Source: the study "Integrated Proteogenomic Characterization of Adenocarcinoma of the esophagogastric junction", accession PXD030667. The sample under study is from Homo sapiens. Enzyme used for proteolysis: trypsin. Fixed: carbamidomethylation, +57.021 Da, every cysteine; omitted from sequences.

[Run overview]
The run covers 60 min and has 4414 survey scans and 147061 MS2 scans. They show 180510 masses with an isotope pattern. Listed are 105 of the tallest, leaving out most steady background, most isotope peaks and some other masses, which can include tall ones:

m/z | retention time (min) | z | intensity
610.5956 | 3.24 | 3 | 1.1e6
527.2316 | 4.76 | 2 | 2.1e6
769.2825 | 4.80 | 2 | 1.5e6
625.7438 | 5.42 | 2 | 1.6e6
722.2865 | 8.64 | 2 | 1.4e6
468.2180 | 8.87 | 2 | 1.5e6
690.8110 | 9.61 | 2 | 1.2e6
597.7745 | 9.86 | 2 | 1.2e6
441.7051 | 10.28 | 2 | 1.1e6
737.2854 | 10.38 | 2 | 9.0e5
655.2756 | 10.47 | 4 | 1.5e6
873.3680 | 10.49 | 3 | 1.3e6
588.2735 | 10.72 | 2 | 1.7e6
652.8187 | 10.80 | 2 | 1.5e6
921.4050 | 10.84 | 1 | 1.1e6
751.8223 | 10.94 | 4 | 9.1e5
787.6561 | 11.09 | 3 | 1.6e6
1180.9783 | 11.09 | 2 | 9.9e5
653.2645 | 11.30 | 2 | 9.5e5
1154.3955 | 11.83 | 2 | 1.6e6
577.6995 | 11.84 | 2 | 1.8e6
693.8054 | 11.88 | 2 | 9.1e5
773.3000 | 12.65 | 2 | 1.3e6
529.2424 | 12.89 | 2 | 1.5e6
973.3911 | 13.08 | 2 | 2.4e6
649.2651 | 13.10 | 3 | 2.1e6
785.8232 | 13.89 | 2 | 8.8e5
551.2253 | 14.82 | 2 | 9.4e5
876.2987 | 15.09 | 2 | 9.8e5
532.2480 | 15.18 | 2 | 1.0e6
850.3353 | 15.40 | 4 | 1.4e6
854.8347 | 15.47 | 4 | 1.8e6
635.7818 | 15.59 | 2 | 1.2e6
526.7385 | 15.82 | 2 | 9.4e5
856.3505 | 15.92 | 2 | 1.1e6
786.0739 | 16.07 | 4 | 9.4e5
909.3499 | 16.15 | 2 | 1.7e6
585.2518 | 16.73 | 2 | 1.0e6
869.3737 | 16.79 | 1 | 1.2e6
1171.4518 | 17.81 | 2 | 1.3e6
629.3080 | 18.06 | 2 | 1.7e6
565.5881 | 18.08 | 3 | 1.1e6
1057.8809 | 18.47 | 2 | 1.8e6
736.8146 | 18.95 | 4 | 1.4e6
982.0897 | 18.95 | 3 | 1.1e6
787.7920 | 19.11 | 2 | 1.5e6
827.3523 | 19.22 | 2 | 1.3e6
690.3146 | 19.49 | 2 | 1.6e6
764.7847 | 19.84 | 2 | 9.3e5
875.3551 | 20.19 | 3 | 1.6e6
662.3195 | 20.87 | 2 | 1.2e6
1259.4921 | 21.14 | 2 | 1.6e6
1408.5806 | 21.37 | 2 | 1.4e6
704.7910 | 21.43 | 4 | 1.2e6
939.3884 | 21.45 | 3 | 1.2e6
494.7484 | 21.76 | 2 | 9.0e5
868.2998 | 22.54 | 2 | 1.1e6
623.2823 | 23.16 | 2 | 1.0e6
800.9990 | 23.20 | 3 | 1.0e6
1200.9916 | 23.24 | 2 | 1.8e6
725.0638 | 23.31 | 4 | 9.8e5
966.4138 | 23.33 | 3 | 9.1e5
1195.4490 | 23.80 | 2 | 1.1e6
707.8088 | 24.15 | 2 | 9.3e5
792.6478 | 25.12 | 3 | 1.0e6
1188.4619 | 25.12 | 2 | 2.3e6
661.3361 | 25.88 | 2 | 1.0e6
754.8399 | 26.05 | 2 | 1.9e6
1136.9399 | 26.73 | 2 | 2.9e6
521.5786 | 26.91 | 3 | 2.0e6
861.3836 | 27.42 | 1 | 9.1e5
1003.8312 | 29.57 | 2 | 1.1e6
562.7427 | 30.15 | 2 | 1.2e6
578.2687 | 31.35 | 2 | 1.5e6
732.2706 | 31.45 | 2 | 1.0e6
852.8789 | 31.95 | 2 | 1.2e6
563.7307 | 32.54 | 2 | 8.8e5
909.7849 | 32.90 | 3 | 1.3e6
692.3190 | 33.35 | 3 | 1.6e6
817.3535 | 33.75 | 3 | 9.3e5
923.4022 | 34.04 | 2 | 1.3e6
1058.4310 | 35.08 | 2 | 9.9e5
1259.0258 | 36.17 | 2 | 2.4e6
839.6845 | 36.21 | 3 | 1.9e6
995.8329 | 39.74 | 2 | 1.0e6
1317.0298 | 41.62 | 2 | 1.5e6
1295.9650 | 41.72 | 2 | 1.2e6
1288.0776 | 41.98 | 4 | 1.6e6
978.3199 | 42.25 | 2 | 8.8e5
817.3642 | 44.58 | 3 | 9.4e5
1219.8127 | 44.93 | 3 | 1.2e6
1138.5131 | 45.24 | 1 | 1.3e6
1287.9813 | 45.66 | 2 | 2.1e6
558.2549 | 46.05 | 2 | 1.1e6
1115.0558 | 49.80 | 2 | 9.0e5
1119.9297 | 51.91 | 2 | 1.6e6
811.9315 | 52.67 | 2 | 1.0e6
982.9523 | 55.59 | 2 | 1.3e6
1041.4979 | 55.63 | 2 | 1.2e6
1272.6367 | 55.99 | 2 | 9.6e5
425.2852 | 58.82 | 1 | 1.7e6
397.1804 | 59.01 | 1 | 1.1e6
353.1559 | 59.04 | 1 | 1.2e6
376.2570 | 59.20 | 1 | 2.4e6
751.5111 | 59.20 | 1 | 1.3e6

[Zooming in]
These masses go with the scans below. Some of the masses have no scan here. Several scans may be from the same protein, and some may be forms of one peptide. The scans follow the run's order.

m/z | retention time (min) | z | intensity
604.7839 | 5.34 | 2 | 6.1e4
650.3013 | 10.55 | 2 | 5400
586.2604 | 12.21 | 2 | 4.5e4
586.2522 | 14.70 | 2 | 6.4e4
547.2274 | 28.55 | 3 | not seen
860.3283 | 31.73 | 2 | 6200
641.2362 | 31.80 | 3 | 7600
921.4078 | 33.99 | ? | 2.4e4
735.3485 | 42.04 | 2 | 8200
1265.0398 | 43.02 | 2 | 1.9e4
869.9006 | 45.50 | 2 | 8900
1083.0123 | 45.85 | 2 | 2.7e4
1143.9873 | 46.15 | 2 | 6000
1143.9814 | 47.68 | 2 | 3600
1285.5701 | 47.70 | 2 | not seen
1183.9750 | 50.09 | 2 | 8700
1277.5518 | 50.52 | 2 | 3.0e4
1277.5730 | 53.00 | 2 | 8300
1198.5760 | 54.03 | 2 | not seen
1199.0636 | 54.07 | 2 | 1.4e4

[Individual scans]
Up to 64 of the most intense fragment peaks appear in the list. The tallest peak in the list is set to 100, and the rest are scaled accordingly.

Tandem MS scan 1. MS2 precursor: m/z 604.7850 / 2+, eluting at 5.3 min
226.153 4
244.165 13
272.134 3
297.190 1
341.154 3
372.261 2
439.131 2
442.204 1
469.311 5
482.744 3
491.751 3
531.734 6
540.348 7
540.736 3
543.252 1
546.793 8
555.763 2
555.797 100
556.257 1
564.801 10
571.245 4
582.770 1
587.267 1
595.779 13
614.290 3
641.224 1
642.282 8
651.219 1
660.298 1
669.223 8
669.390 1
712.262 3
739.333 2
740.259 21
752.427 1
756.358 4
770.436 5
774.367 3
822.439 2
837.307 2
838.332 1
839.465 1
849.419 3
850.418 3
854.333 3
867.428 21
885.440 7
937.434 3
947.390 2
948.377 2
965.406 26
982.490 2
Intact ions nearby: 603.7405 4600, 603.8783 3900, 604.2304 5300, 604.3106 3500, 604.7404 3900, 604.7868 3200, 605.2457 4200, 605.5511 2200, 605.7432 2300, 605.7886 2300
Proposed sequence: RDS(+79.97)TEAPKPK [0.98]
Fragment annotation: {"y2-H2O": 226.153, "y2": 244.165, "b2": 272.134, "int(APK)": 297.190, "b3-H3PO4": 341.154, "y3": 372.261, "b3": 439.131, "b4-H3PO4": 442.204, "y4": 469.311, "b9-H3PO4^2+": 482.744, "b9^2+": 531.734, "y5": 540.348, "prec-H3PO4^2+": 555.797, "b5-H3PO4": 571.245, "prec-H2O^2+": 595.779, "a5": 641.224, "b6-H3PO4": 642.282, "b5": 669.223, "y6": 669.390, "a6": 712.262, "b7-H3PO4": 739.333, "b6": 740.259, "y7-H2O": 752.427, "y7": 770.436, "b7": 837.307, "y8-H3PO4": 839.465, "b8-H3PO4": 867.428, "y8": 937.434, "b8-H2O": 947.390, "b8-NH3": 948.377, "b8": 965.406}

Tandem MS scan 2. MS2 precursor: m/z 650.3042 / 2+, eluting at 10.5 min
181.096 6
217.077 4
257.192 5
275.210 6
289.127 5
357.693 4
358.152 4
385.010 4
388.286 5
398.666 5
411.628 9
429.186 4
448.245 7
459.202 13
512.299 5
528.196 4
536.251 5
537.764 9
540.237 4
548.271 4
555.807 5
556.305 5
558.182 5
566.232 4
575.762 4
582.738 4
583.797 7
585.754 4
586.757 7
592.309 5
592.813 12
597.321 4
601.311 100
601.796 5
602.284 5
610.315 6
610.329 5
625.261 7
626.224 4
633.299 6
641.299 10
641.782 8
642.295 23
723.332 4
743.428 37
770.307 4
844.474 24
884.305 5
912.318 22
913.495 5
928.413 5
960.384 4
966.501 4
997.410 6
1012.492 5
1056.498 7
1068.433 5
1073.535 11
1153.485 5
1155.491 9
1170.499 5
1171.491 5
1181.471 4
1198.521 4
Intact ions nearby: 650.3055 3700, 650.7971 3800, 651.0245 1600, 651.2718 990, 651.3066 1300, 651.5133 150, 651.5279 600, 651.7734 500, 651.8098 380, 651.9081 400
Proposed sequence: KCS(+79.97)TPEEIKK [0.98]
Fragment annotation: {"y2": 275.210, "b2": 289.127, "b3-H3PO4": 358.152, "y3": 388.286, "b4-H3PO4": 459.202, "int(PEEIK)": 597.321, "prec-H3PO4^2+": 601.311, "prec-H2O^2+": 641.299, "prec-NH3^2+": 641.782, "y6": 743.428, "y7": 844.474, "b7": 912.318, "y8-H3PO4": 913.495, "y9-H3PO4": 1073.535, "b9": 1153.485, "y9": 1171.491}

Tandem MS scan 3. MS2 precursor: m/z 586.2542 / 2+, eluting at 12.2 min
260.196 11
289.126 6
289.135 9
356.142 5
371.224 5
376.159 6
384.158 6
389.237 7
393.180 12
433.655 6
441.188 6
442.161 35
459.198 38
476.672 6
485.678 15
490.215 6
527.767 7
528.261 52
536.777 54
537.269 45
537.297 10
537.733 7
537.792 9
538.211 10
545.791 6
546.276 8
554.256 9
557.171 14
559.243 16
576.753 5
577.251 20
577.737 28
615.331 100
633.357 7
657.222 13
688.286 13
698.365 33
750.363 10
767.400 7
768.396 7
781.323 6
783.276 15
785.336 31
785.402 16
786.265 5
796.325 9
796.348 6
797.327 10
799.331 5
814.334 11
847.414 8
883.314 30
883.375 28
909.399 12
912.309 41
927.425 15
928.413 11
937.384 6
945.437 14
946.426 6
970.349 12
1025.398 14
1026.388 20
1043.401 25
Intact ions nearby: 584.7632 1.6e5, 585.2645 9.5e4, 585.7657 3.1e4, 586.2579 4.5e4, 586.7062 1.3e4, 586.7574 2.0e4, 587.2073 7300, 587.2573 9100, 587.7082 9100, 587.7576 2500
Relative to scan 2, this peptide measures about 128.10 Da lighter. Shared peaks include that scan's b2 and b7. Moved by the same mass: that scan's b9 to 1025.398 (b8 here), y6 to 615.331 (y5 here), y9 to 1043.401 (y8 here).
Proposed sequence: KCST(+79.97)PEEIK [0.98]
Fragment annotation: {"y2": 260.196, "b2": 289.135, "int(PEE)": 356.142, "y3-H2O": 371.224, "b3": 376.159, "y3": 389.237, "b4-H3PO4": 459.198, "prec-H3PO4^2+": 537.269, "b4": 557.171, "prec-H2O^2+": 577.251, "prec-NH3^2+": 577.737, "y5": 615.331, "y6-H3PO4": 698.365, "b6": 783.276, "y7-H3PO4": 785.402, "y6": 796.348, "b7-H3PO4": 814.334, "y7": 883.375, "b7": 912.309, "b8-H3PO4": 927.425, "y8-H3PO4": 945.437, "b8": 1025.398, "y8-NH3": 1026.388, "y8": 1043.401}

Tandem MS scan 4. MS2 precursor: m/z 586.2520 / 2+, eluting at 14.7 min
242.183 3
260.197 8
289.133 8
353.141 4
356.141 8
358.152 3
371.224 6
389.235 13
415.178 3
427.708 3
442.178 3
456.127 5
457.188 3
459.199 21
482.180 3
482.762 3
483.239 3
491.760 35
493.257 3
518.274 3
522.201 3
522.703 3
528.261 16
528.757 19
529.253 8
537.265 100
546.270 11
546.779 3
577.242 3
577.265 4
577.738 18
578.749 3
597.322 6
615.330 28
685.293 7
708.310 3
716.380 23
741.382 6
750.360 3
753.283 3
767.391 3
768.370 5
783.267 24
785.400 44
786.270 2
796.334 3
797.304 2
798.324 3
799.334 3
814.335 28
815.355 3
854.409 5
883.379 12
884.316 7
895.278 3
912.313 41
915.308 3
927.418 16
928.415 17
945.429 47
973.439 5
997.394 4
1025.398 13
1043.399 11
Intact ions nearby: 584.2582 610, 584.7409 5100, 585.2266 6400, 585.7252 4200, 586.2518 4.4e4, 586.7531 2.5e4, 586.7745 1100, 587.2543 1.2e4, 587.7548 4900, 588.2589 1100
The same precursor as scan 3, but 2 min later. A modification may sit on another residue here, which would move the fragments between the two sites. Shared peaks include that scan's b6, b7, b8, y2, y3, y5, y7 and y8.
Proposed sequence: KCS(+79.97)TPEEIK [0.95]
Fragment annotation: {"y2-H2O": 242.183, "y2": 260.197, "b2": 289.133, "int(PEE)": 356.141, "b3-H3PO4": 358.152, "y3-H2O": 371.224, "y3": 389.235, "b3": 456.127, "int(TPEE)": 457.188, "b4-H3PO4": 459.199, "y4": 518.274, "y8^2+": 522.201, "y8^2+ M+1": 522.703, "prec-H3PO4^2+": 537.265, "prec-H2O^2+": 577.242, "prec-NH3^2+": 577.738, "y5-H2O": 597.322, "y5": 615.330, "b6-H3PO4": 685.293, "y6": 716.380, "b6": 783.267, "y7-H3PO4": 785.400, "b7-H3PO4": 814.335, "y7": 883.379, "a7": 884.316, "b7-NH3": 895.278, "b7": 912.313, "b8-H3PO4": 927.418, "b8-H3PO4 M+1": 928.415, "y8-H3PO4": 945.429, "a8": 997.394, "b8": 1025.398, "y8": 1043.399}

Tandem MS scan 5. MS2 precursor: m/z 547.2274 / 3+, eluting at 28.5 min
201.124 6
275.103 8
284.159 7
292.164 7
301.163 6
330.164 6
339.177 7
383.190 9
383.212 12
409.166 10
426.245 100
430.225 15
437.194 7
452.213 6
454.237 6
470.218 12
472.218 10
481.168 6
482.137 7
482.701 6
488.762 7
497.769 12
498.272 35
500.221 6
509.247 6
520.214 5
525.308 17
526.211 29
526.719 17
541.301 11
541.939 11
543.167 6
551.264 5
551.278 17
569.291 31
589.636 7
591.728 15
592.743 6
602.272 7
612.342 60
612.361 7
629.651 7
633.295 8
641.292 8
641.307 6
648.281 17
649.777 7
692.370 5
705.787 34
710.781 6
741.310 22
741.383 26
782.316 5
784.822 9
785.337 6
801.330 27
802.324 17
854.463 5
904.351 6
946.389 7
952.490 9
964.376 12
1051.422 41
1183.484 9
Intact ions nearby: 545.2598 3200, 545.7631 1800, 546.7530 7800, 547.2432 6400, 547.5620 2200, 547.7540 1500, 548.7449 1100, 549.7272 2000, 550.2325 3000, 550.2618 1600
Proposed sequence: ASADLMSYCEEHAR [0.99]
Fragment annotation: {"y3": 383.212, "y7^2+": 482.701, "y8^2+": 526.211, "y9^2+": 591.728, "y5": 641.307, "y10^2+": 648.281, "y11^2+": 705.787, "y12^2+": 741.310, "y13^2+": 784.822, "y6": 801.330, "y7-H2O": 946.389, "y7": 964.376, "y8": 1051.422}

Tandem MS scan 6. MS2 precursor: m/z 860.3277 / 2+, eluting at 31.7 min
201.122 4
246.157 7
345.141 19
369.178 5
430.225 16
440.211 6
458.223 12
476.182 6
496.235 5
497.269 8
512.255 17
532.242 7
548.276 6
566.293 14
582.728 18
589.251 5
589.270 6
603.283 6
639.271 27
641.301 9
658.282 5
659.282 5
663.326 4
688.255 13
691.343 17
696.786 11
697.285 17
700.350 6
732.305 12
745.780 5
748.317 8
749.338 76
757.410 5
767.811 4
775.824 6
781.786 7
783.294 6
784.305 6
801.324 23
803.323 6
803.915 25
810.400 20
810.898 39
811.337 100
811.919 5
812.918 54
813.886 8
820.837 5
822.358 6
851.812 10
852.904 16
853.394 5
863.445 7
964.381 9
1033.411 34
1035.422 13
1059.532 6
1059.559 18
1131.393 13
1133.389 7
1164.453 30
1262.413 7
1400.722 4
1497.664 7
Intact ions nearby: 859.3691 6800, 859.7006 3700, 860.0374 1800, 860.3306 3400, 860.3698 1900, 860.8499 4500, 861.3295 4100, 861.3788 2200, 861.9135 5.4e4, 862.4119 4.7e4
Compared with scan 5, the neutral mass is about 79.98 Da heavier. Shared peaks include that scan's y5, y6 and y7. Moved by the same mass, divided by the ion's charge: that scan's y8 to 1131.393, y10^2+ to 688.255, y11^2+ to 745.780.
Proposed sequence: ASADLMS(+79.97)YCEEHAR [0.99]
Fragment annotation: {"y2": 246.157, "b4": 345.141, "b5-H2O": 440.211, "b5": 458.223, "y4": 512.255, "y9-H3PO4^2+": 582.728, "b6": 589.270, "y10-H3PO4^2+": 639.271, "y5": 641.301, "b7-H3PO4": 658.282, "y10^2+": 688.255, "y11-H3PO4^2+": 696.786, "y11-H3PO4^2+ M+1": 697.285, "y12-H3PO4^2+": 732.305, "y11^2+": 745.780, "y13-H3PO4^2+": 775.824, "y6-NH3": 784.305, "y6": 801.324, "prec-H3PO4^2+": 811.337, "prec-NH3^2+": 851.812, "y7": 964.381, "y8-H3PO4": 1033.411, "y8": 1131.393, "y9-H3PO4": 1164.453, "y9": 1262.413}

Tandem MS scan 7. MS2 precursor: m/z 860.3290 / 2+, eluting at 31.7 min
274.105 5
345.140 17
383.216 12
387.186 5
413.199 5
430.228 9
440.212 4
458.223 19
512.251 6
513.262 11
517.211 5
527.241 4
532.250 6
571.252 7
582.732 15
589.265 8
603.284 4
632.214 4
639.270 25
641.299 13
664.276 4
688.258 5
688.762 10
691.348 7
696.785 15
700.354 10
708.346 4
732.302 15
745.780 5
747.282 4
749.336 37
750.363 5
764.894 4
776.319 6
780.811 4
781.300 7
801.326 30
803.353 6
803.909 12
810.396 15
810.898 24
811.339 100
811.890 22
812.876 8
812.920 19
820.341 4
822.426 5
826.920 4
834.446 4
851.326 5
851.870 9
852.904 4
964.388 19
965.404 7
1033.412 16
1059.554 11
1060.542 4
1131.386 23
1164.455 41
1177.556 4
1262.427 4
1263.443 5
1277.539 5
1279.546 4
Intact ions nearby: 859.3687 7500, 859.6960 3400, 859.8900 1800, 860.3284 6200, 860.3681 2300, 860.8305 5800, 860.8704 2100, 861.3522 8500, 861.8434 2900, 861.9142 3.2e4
The same precursor as scan 6 and at about the same time. Shared peaks include scan 6's y4, y5, y6, y7, y8, y9, y10^2+ and y11^2+.
Proposed sequence: ASADLMS(+79.97)YCEEHAR [0.99]
Fragment annotation: {"b4": 345.140, "y3": 383.216, "int(SADL)": 387.186, "a5": 430.228, "b5-H2O": 440.212, "b5": 458.223, "y4": 512.251, "y8-H3PO4^2+": 517.211, "b6-H2O": 571.252, "y9-H3PO4^2+": 582.732, "b6": 589.265, "y10-H3PO4^2+": 639.270, "y5": 641.299, "y10^2+": 688.258, "b12-H3PO4^2+": 688.762, "y11-H3PO4^2+": 696.785, "y12-H3PO4^2+": 732.302, "y11^2+": 745.780, "y12^2+": 781.300, "y6": 801.326, "prec-H3PO4^2+": 811.339, "prec-H2O^2+": 851.326, "y7": 964.388, "y8-H3PO4": 1033.412, "y8": 1131.386, "y9-H3PO4": 1164.455, "y9": 1262.427, "y10-H3PO4": 1277.539}

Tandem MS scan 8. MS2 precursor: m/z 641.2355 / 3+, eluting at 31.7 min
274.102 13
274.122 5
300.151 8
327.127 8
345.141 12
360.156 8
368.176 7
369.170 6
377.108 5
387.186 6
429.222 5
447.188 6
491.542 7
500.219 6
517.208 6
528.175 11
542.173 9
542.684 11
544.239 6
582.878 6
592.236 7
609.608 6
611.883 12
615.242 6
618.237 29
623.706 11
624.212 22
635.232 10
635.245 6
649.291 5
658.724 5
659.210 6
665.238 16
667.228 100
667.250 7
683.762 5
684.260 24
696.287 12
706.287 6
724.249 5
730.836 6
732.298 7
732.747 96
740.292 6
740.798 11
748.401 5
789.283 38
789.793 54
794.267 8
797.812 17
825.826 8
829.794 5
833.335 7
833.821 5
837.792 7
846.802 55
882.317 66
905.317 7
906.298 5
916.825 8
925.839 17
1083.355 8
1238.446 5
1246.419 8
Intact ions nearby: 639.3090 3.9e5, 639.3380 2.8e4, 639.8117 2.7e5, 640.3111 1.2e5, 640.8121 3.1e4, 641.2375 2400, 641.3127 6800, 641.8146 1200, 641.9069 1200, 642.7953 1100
Compared with scan 7, this peptide measures about 202.04 Da heavier. Recurring here: that scan's b4. Moved by the same mass, divided by the ion's charge: that scan's y10^2+ to 789.283 (y12^2+ here), y11^2+ to 846.802 (y13^2+ here), y12^2+ to 882.317 (y14^2+ here).
Proposed sequence: ASADLMSYCEEHARS(+79.97)D [0.99]
Fragment annotation: {"int(SAD)": 274.102, "b4-H2O": 327.127, "b4": 345.141, "int(DLM)": 360.156, "int(SADL)": 387.186, "int(DLMS)": 447.188, "y4": 528.175, "y8^2+": 542.173, "y10-H3PO4^2+": 618.237, "y9^2+": 623.706, "prec-H2O^3+": 635.232, "y10-NH3^2+": 658.724, "y5": 665.238, "y10^2+": 667.228, "y11-H3PO4^2+": 683.762, "y11^2+": 732.747, "y12-H3PO4^2+": 740.292, "y12^2+": 789.283, "y13-H3PO4^2+": 797.812, "y14-H3PO4^2+": 833.335, "y13-H2O^2+": 837.792, "y13^2+": 846.802, "y14^2+": 882.317, "y7-H2O": 905.317, "y7-NH3": 906.298, "y15-H2O^2+": 916.825, "y15^2+": 925.839, "y8": 1083.355, "y9": 1246.419}

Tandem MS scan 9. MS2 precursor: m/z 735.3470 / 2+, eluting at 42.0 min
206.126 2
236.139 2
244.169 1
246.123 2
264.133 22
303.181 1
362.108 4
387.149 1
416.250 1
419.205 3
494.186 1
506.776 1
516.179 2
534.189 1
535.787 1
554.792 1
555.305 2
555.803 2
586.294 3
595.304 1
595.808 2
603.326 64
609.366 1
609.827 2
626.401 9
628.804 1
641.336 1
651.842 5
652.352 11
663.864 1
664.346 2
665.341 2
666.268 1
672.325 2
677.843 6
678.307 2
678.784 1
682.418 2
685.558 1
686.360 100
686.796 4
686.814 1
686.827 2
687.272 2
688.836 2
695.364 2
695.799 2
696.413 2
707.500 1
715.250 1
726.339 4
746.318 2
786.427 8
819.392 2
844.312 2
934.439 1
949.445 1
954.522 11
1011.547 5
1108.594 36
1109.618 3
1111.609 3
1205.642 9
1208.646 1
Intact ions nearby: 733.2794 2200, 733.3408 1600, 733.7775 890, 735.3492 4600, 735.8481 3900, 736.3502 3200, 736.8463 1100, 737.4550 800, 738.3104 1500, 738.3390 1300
Proposed sequence: S(+79.97)PPPGPACPLLQR [0.99]
Fragment annotation: {"b3-H3PO4": 264.133, "y2": 303.181, "b3": 362.108, "b5": 516.179, "y10^2+": 554.792, "b7-H3PO4": 586.294, "y11^2+": 603.326, "y5-NH3": 609.366, "y5": 626.401, "y12^2+": 651.842, "int(PACPLL)": 652.352, "b7-H2O": 666.268, "prec-H3PO4^2+": 686.360, "prec-H2O^2+": 726.339, "b8-H3PO4": 746.318, "y6": 786.427, "b8": 844.312, "y8": 954.522, "y9": 1011.547, "y10": 1108.594, "y11": 1205.642}

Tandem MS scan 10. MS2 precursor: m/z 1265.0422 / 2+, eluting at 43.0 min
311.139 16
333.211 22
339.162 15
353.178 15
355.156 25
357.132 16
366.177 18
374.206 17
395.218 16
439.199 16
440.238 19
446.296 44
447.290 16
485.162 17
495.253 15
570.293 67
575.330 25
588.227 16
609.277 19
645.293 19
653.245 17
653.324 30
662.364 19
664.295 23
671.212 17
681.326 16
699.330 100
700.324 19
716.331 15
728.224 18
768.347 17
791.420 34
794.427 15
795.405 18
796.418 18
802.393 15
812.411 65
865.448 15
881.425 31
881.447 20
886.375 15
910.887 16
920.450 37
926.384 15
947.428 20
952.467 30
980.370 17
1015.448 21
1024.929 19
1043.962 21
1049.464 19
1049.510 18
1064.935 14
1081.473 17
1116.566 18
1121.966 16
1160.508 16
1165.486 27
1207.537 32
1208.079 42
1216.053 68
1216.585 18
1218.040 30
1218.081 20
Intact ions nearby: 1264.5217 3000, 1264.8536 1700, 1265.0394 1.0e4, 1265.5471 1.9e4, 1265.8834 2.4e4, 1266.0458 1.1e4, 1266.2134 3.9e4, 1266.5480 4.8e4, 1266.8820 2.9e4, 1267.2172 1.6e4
Proposed sequence: LSGSGPAELS(+79.97)AGEDEEEESELVSK [0.99]
Fragment annotation: {"y3": 333.211, "y4": 446.296, "b7": 570.293, "y5": 575.330, "y6": 662.364, "b8-H2O": 681.326, "b8": 699.330, "y7": 791.420, "b9": 812.411, "b10-H3PO4": 881.447, "y8": 920.450, "b11-H3PO4": 952.467, "y19-H3PO4^2+": 1015.448, "y20-H3PO4^2+": 1043.962, "y9": 1049.510, "prec-H3PO4^2+": 1216.053}

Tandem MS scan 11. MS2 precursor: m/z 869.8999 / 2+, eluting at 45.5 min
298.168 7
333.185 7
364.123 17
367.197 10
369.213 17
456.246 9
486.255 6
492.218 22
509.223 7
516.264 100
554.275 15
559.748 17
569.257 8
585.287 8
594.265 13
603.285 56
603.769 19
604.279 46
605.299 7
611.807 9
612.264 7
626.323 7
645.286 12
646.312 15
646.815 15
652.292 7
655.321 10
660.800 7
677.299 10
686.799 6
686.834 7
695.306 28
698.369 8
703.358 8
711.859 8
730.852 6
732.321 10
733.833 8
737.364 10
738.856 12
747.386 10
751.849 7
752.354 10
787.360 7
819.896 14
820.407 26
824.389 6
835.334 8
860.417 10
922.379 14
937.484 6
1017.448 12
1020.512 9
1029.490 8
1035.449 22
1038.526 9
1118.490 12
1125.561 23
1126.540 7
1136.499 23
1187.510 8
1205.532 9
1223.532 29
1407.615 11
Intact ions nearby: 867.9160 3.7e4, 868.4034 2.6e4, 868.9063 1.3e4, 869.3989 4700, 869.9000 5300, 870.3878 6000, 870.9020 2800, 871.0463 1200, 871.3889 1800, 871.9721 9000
Proposed sequence: S(+79.97)PVKPMDSITSPSIAE [0.99]
Fragment annotation: {"b3": 364.123, "int(PSIA)": 369.213, "b4": 492.218, "b9-H2O^2+": 509.223, "y5": 516.264, "b10-H2O^2+": 559.748, "y6-H2O": 585.287, "y6": 603.285, "b12-H3PO4^2+": 611.807, "b11^2+": 612.264, "int(PMDSIT)": 645.286, "b12-NH3^2+": 652.292, "b13-H3PO4^2+": 655.321, "b12^2+": 660.800, "b13-H2O^2+": 695.306, "b14-H3PO4^2+": 711.859, "b7-H3PO4": 737.364, "b15-H3PO4^2+": 747.386, "b14-H2O^2+": 751.849, "b14-NH3^2+": 752.354, "b15-H2O^2+": 787.360, "b8-H3PO4": 824.389, "b7": 835.334, "b8": 922.379, "b9-H3PO4": 937.484, "b9-H2O": 1017.448, "b9": 1035.449, "b10-H3PO4": 1038.526, "b10-H2O": 1118.490, "b11-H3PO4": 1125.561, "b10": 1136.499, "b11-H2O": 1205.532, "b11": 1223.532, "b13": 1407.615}

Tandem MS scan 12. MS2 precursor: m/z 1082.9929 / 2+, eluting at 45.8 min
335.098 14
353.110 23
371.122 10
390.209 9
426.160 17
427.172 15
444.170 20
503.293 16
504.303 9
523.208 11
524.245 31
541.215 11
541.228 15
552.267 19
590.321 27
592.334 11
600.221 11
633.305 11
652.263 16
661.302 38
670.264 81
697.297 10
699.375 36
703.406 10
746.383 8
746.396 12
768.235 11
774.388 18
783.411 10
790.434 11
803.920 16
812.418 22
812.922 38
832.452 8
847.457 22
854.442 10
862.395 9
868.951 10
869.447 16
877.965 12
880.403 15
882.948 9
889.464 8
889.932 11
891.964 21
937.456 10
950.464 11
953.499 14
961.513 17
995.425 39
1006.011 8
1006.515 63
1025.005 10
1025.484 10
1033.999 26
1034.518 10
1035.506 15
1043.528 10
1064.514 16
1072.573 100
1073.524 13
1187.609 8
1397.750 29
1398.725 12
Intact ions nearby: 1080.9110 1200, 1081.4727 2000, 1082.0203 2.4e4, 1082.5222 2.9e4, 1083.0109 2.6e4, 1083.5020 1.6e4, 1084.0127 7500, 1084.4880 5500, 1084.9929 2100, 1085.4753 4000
Proposed sequence: SDTGT(+79.97)PEPLDPQGSLSLSQR [0.55]; S(+79.97)DTGTPEPLDPQGSLSLSQR [0.35]; SDT(+79.97)GTPEPLDPQGSLSLSQR [0.05]
Fragment annotation, taking the likeliest candidate: {"y3": 390.209, "b5-H3PO4": 444.170, "y4": 503.293, "b6-H3PO4": 541.228, "int(PEPLD)": 552.267, "y5": 590.321, "b7-H3PO4": 670.264, "y13^2+": 699.375, "y6": 703.406, "b7": 768.235, "y7": 790.434, "y15-NH3^2+": 803.920, "y15^2+": 812.418, "y15^2+ M+1": 812.922, "y8": 847.457, "b9-H3PO4": 880.403, "b10-H3PO4": 995.425, "prec-H3PO4^2+": 1033.999, "y10": 1072.573, "y11": 1187.609, "y13": 1397.750}

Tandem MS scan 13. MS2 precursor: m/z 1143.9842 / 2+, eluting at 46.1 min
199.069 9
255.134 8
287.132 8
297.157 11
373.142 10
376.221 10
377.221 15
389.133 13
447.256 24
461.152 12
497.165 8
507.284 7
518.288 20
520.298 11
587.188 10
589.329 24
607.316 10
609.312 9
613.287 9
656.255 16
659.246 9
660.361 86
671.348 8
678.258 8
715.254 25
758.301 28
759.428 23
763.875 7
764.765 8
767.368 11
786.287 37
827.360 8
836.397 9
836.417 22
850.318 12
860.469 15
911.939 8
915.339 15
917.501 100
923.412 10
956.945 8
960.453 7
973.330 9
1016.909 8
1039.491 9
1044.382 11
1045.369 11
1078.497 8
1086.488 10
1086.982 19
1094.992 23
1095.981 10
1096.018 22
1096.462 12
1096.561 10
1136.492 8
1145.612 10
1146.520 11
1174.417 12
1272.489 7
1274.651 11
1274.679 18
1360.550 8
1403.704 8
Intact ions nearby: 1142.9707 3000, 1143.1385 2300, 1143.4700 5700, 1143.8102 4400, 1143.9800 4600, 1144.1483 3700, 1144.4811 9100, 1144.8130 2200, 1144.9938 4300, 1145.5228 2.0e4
Proposed sequence: GDSEEAS(+79.97)GAEEEVGTVAAAATAGK [0.95]
Fragment annotation: {"y4": 376.221, "b4": 389.133, "y5": 447.256, "int(DSEE)": 461.152, "y6": 518.288, "y7": 589.329, "y8": 660.361, "b8-H3PO4": 715.254, "y9": 759.428, "b9-H3PO4": 786.287, "y19-H3PO4^2+": 836.417, "y10": 860.469, "b10-H3PO4": 915.339, "y11": 917.501, "b11-H3PO4": 1044.382, "prec-H3PO4^2+": 1094.992, "y13": 1145.612, "b13-H3PO4": 1272.489, "y14": 1274.651, "y15": 1403.704}

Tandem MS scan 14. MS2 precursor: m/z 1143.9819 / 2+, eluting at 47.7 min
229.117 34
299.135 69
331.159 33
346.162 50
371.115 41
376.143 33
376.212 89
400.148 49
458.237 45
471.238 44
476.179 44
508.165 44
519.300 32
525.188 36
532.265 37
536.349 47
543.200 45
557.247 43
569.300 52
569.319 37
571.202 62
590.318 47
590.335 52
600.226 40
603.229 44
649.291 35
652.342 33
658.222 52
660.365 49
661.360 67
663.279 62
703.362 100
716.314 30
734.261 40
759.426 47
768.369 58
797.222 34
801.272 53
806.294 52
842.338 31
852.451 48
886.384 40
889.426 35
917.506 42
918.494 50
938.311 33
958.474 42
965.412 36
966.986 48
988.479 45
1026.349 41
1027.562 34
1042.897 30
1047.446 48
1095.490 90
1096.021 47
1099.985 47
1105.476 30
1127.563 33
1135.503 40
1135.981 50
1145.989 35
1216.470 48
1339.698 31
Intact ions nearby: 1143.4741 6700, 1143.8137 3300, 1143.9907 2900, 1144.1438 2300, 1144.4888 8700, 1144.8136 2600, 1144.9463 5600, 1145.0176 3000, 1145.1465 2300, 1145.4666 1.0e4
Proposed sequence: GDSEEAS(+79.97)GAEEEVGTVAAAATAGK [0.30]; GDS(+79.97)EEASGAEEEVGTVAAAATAGK [0.25]
Fragment annotation, taking the likeliest candidate: {"b4-H2O": 371.115, "y4": 376.212, "b6-H2O": 571.202, "b7-H3PO4": 658.222, "y8": 660.365, "y9": 759.426, "y11": 917.506}

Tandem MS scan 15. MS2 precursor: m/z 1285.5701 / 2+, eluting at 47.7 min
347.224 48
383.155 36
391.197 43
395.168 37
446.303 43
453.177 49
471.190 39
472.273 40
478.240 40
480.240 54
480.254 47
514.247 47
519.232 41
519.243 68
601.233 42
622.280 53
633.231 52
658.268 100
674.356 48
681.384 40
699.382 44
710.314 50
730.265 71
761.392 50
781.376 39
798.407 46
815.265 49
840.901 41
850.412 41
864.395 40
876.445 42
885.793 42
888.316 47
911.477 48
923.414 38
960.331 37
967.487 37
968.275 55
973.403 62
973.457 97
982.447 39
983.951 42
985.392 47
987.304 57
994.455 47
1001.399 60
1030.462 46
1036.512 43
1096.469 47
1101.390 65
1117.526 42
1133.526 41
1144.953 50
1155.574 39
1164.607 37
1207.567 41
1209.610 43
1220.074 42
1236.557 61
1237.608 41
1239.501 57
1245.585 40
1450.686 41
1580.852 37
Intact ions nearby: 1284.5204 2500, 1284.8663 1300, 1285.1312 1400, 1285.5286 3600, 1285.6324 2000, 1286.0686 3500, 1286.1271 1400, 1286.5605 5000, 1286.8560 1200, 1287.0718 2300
Proposed sequence: DEVSDTDS(+79.97)GIILQSGPDSPVSPM(+15.99)K [0.40]; DEVS(+79.97)DTDSGIILQSGPDSPVSPM(+15.99)K [0.35]; DEVSDT(+79.97)DSGIILQSGPDSPVSPM(+15.99)K [0.15]
Fragment annotation, taking the likeliest candidate: {"y3": 391.197, "y4": 478.240, "y6": 674.356, "y7": 761.392, "b9-H3PO4": 888.316, "b9-H2O": 968.275, "y9": 973.457, "b10-H3PO4": 1001.399, "y11": 1117.526, "y12": 1245.585}

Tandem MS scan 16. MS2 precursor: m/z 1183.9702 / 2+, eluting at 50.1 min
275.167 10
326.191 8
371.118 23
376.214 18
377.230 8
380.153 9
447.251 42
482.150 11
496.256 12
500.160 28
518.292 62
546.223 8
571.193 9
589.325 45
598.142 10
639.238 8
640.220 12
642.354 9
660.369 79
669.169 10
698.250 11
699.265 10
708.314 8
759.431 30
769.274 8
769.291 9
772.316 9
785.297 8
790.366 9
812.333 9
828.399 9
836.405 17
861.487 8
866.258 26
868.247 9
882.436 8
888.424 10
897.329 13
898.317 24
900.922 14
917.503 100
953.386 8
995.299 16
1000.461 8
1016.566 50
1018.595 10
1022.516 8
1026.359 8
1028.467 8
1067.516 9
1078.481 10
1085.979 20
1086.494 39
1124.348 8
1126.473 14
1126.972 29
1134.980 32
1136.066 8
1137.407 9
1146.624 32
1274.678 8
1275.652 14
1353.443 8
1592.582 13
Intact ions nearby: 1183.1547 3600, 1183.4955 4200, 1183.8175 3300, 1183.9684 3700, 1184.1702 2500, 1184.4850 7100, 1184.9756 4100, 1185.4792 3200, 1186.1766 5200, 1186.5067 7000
Relative to scan 13, the neutral mass is about 79.97 Da heavier. Recurring here: scan 13's y4, y5, y6, y7, y8, y9, y11 and y14.
Proposed sequence: GDS(+79.97)EEAS(+79.97)GAEEEVGTVAAAATAGK [0.99]
Fragment annotation: {"y3": 275.167, "b4-H3PO4": 371.118, "y4": 376.214, "y5": 447.251, "b5-H3PO4": 500.160, "y6": 518.292, "b6-H3PO4": 571.193, "y7": 589.325, "b5": 598.142, "y8-H2O": 642.354, "y8": 660.369, "b6": 669.169, "y9": 759.431, "y19-H3PO4^2+": 836.405, "b9-H3PO4": 866.258, "y20-H3PO4^2+": 900.922, "y11": 917.503, "b10-H3PO4": 995.299, "y12": 1016.566, "b11-H3PO4": 1124.348, "prec-H3PO4^2+": 1134.980, "y14": 1274.678}

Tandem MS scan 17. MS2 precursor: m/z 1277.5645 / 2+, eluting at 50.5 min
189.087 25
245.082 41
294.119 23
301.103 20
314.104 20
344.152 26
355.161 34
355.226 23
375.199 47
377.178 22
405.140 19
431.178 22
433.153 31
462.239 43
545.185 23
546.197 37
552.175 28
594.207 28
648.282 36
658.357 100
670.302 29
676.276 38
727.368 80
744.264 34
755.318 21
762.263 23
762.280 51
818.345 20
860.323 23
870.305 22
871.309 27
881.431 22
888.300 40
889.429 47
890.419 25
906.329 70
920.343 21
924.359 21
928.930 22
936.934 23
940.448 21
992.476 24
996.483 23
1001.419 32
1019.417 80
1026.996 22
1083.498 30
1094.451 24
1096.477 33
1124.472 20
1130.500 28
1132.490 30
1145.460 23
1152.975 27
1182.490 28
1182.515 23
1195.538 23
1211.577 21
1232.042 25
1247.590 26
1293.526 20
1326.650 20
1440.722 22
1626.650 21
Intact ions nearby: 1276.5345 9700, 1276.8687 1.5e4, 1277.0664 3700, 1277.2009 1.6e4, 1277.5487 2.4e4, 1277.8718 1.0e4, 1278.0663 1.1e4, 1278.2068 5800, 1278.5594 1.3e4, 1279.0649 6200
Proposed sequence: DEVSDTDSGIILQSGPDS(+79.97)PVSPMK [0.99]
Fragment annotation: {"b3": 344.152, "y3": 375.199, "b4": 431.178, "y4": 462.239, "b5": 546.197, "y6": 658.357, "y7-H3PO4": 727.368, "b7-H2O": 744.264, "b7": 762.280, "b9": 906.329, "y10-H3PO4": 996.483, "b10-H2O": 1001.419, "b10": 1019.417, "y11-H3PO4": 1083.498, "y10": 1094.451, "b11": 1132.490, "y12-H3PO4": 1211.577}

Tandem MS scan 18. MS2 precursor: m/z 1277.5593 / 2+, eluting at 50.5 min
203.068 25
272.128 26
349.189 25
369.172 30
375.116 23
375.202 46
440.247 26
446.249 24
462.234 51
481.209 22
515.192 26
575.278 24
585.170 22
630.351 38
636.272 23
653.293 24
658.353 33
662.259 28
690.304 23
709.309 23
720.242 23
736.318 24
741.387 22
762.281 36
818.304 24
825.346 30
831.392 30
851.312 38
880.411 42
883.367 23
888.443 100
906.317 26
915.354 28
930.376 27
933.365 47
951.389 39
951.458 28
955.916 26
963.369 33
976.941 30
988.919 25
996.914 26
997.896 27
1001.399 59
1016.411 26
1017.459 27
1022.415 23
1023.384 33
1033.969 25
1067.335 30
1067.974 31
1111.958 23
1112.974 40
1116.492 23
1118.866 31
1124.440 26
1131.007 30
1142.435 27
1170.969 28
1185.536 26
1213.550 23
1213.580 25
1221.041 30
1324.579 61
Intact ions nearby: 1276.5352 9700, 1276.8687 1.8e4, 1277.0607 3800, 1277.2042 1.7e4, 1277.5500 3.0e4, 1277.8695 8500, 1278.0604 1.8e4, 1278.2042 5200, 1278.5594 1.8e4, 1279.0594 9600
The same precursor as scan 17 and at about the same time. Shared peaks include that scan's b7, b9, y3, y4 and y6.
Proposed sequence: DEVSDTDSGIILQSGPDS(+79.97)PVSPMK [0.85]
Fragment annotation: {"y3": 375.202, "y4": 462.234, "y6": 658.353, "b7": 762.281, "y7": 825.346, "b9": 906.317, "b10-H2O": 1001.399}

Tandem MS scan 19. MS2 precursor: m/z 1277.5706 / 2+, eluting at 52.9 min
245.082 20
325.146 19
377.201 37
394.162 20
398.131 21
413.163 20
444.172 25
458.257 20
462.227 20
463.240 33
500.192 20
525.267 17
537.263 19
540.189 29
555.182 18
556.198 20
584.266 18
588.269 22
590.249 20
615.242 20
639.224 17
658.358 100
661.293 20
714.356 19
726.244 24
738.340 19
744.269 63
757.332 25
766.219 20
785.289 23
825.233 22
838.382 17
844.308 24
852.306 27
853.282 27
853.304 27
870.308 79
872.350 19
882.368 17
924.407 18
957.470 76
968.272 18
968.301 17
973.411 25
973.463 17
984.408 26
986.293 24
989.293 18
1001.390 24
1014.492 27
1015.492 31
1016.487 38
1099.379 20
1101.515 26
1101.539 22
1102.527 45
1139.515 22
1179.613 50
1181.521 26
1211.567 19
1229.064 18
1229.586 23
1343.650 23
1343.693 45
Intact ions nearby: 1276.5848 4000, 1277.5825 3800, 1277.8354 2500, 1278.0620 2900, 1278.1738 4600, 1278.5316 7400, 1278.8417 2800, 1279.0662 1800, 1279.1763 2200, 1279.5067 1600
Proposed sequence: DEVS(+79.97)DTDSGIILQSGPDSPVSPMK [0.55]; DEVSDT(+79.97)DSGIILQSGPDSPVSPMK [0.20]; DEVSDTDS(+79.97)GIILQSGPDSPVSPMK [0.15]
Fragment annotation, taking the likeliest candidate: {"b4-H3PO4": 413.163, "y6": 658.358, "b7-H3PO4": 744.269, "y9": 957.470, "b9": 986.293, "y10": 1014.492, "y10 M+1": 1015.492, "y10 M+2": 1016.487, "b10": 1099.379, "y11": 1101.515, "y12-H2O": 1211.567, "y12": 1229.586}

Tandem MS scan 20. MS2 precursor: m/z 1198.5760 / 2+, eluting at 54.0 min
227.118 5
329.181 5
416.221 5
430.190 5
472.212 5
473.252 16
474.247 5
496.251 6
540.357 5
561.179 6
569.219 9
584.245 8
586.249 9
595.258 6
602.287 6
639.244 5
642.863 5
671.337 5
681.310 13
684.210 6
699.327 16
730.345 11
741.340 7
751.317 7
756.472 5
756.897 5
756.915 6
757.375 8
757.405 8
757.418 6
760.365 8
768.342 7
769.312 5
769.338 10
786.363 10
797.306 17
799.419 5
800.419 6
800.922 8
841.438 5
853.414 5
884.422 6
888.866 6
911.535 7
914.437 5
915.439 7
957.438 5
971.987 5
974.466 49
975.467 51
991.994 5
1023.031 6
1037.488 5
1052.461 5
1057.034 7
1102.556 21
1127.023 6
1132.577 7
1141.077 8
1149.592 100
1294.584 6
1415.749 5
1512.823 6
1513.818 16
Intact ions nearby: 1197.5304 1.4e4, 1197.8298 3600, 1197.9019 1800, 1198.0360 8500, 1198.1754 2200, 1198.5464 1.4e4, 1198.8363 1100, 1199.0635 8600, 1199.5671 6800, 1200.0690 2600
Proposed sequence: S(+79.97)VSTDNLSPSLLKPFQEGPSGR [0.80]; SVS(+79.97)TDNLSPSLLKPFQEGPSGR [0.10]; SVST(+79.97)DNLSPSLLKPFQEGPSGR [0.10]
Fragment annotation, taking the likeliest candidate: {"y4": 416.221, "int(DNLS)": 430.190, "b5-H3PO4": 472.212, "y5": 473.252, "b6-H3PO4": 586.249, "y6": 602.287, "b6": 684.210, "b7-H3PO4": 699.327, "y7": 730.345, "y14^2+": 756.915, "y14^2+ M+1": 757.418, "b14^2+": 760.365, "a7": 769.312, "b8-H3PO4": 786.363, "b7": 797.306, "y15^2+": 800.419, "y15^2+ M+1": 800.922, "y9-NH3": 957.438, "y9": 974.466, "y9 M+1": 975.467, "y20-NH3^2+": 1057.034, "y10": 1102.556, "prec-H3PO4^2+": 1149.592, "b12": 1294.584, "y13": 1415.749, "y14": 1512.823}

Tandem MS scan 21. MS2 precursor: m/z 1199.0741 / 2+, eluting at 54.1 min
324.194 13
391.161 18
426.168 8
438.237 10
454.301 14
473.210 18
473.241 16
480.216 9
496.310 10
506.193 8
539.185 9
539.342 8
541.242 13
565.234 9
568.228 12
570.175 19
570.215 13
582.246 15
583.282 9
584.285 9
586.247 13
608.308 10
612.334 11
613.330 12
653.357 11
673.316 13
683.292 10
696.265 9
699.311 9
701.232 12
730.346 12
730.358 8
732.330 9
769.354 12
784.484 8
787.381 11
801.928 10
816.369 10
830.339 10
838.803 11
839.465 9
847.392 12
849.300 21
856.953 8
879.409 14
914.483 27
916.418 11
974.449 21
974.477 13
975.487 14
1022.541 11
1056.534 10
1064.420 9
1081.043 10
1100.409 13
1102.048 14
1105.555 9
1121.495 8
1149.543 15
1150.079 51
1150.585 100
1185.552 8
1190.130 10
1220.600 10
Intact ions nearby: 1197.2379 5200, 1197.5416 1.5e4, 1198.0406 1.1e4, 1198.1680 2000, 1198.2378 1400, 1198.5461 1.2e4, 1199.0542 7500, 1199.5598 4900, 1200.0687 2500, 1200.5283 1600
Proposed sequence: SVSTDNLSPS(+79.97)LLKPFQEGPSGR via the M+1 peak [0.20]; SVSTDNLS(+79.97)PSLLKPFQEGPSGR via the M+1 peak [0.15]; S(+79.97)VSTDNLSPSLLKPFQEGPSGR via the M+1 peak [0.15]; SVS(+79.97)TDNLSPSLLKPFQEGPSGR via the M+1 peak [0.05]
Fragment annotation, taking the likeliest candidate: {"y5": 473.241, "y6-H2O": 584.285, "b6-H2O": 586.247, "y7": 730.346, "y9": 974.477, "y9 M+1": 975.487, "y20-H3PO4^2+": 1056.534}

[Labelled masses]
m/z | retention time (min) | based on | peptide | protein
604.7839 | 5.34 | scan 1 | RDS(+79.97)TEAPKPK | INTS1
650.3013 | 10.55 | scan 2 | KCS(+79.97)TPEEIKK | DSTN
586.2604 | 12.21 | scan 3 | KCST(+79.97)PEEIK | DSTN
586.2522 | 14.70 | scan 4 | KCS(+79.97)TPEEIK | DSTN
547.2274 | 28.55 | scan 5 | ASADLMSYCEEHAR | GNG12
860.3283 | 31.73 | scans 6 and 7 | ASADLMS(+79.97)YCEEHAR | GNG12
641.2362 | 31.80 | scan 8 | ASADLMSYCEEHARS(+79.97)D | GNG12
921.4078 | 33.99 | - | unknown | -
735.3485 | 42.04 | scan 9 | S(+79.97)PPPGPACPLLQR | ARHGAP9
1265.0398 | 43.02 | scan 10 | LSGSGPAELS(+79.97)AGEDEEEESELVSK | ARHGAP9
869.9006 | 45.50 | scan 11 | S(+79.97)PVKPMDSITSPSIAE | ZEB2
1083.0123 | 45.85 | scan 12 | SDTGT(+79.97)PEPLDPQGSLSLSQR (site uncertain) | ARHGAP9
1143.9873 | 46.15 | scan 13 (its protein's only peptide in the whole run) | GDSEEAS(+79.97)GAEEEVGTVAAAATAGK | SALL2 (rests on one peptide)
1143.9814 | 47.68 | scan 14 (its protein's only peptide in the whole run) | GDSEEAS(+79.97)GAEEEVGTVAAAATAGK (only a guess) | SALL2, if the peptide is right (rests on one peptide)
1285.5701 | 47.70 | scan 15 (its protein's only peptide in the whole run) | DEVSDTDS(+79.97)GIILQSGPDSPVSPM(+15.99)K (site uncertain) | INAVA (rests on one peptide)
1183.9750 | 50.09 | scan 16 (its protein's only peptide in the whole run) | GDS(+79.97)EEAS(+79.97)GAEEEVGTVAAAATAGK | SALL2 (rests on one peptide)
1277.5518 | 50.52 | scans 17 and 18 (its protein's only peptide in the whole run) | DEVSDTDSGIILQSGPDS(+79.97)PVSPMK | INAVA (rests on one peptide)
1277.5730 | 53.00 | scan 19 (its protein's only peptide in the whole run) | DEVS(+79.97)DTDSGIILQSGPDSPVSPMK (site uncertain) | INAVA (rests on one peptide)
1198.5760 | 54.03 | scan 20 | S(+79.97)VSTDNLSPSLLKPFQEGPSGR (site uncertain) | ARHGAP9
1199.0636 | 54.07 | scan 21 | SVSTDNLSPS(+79.97)LLKPFQEGPSGR via the M+1 peak (only a guess) | ARHGAP9, if the peptide is right

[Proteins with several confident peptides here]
- Scans 2, 3 and 4: 2 peptides of Destrin (DSTN, P60981). These scans cover residues 22-31 of its 165 residues.
- Scans 5, 6, 7 and 8: 2 peptides of Guanine nucleotide-binding protein G(I)/G(S)/G(O) subunit gamma-12 (GNG12, Q9UBI6). These scans cover residues 35-50 of its 72 residues.
- Scans 9, 10, 12 and 20: 4 peptides of Rho GTPase-activating protein 9 (ARHGAP9, Q9BRR9). These scans cover residues 142-163, 203-215, 279-298 and 466-489 of its 750 residues. Scan 21 may belong here too.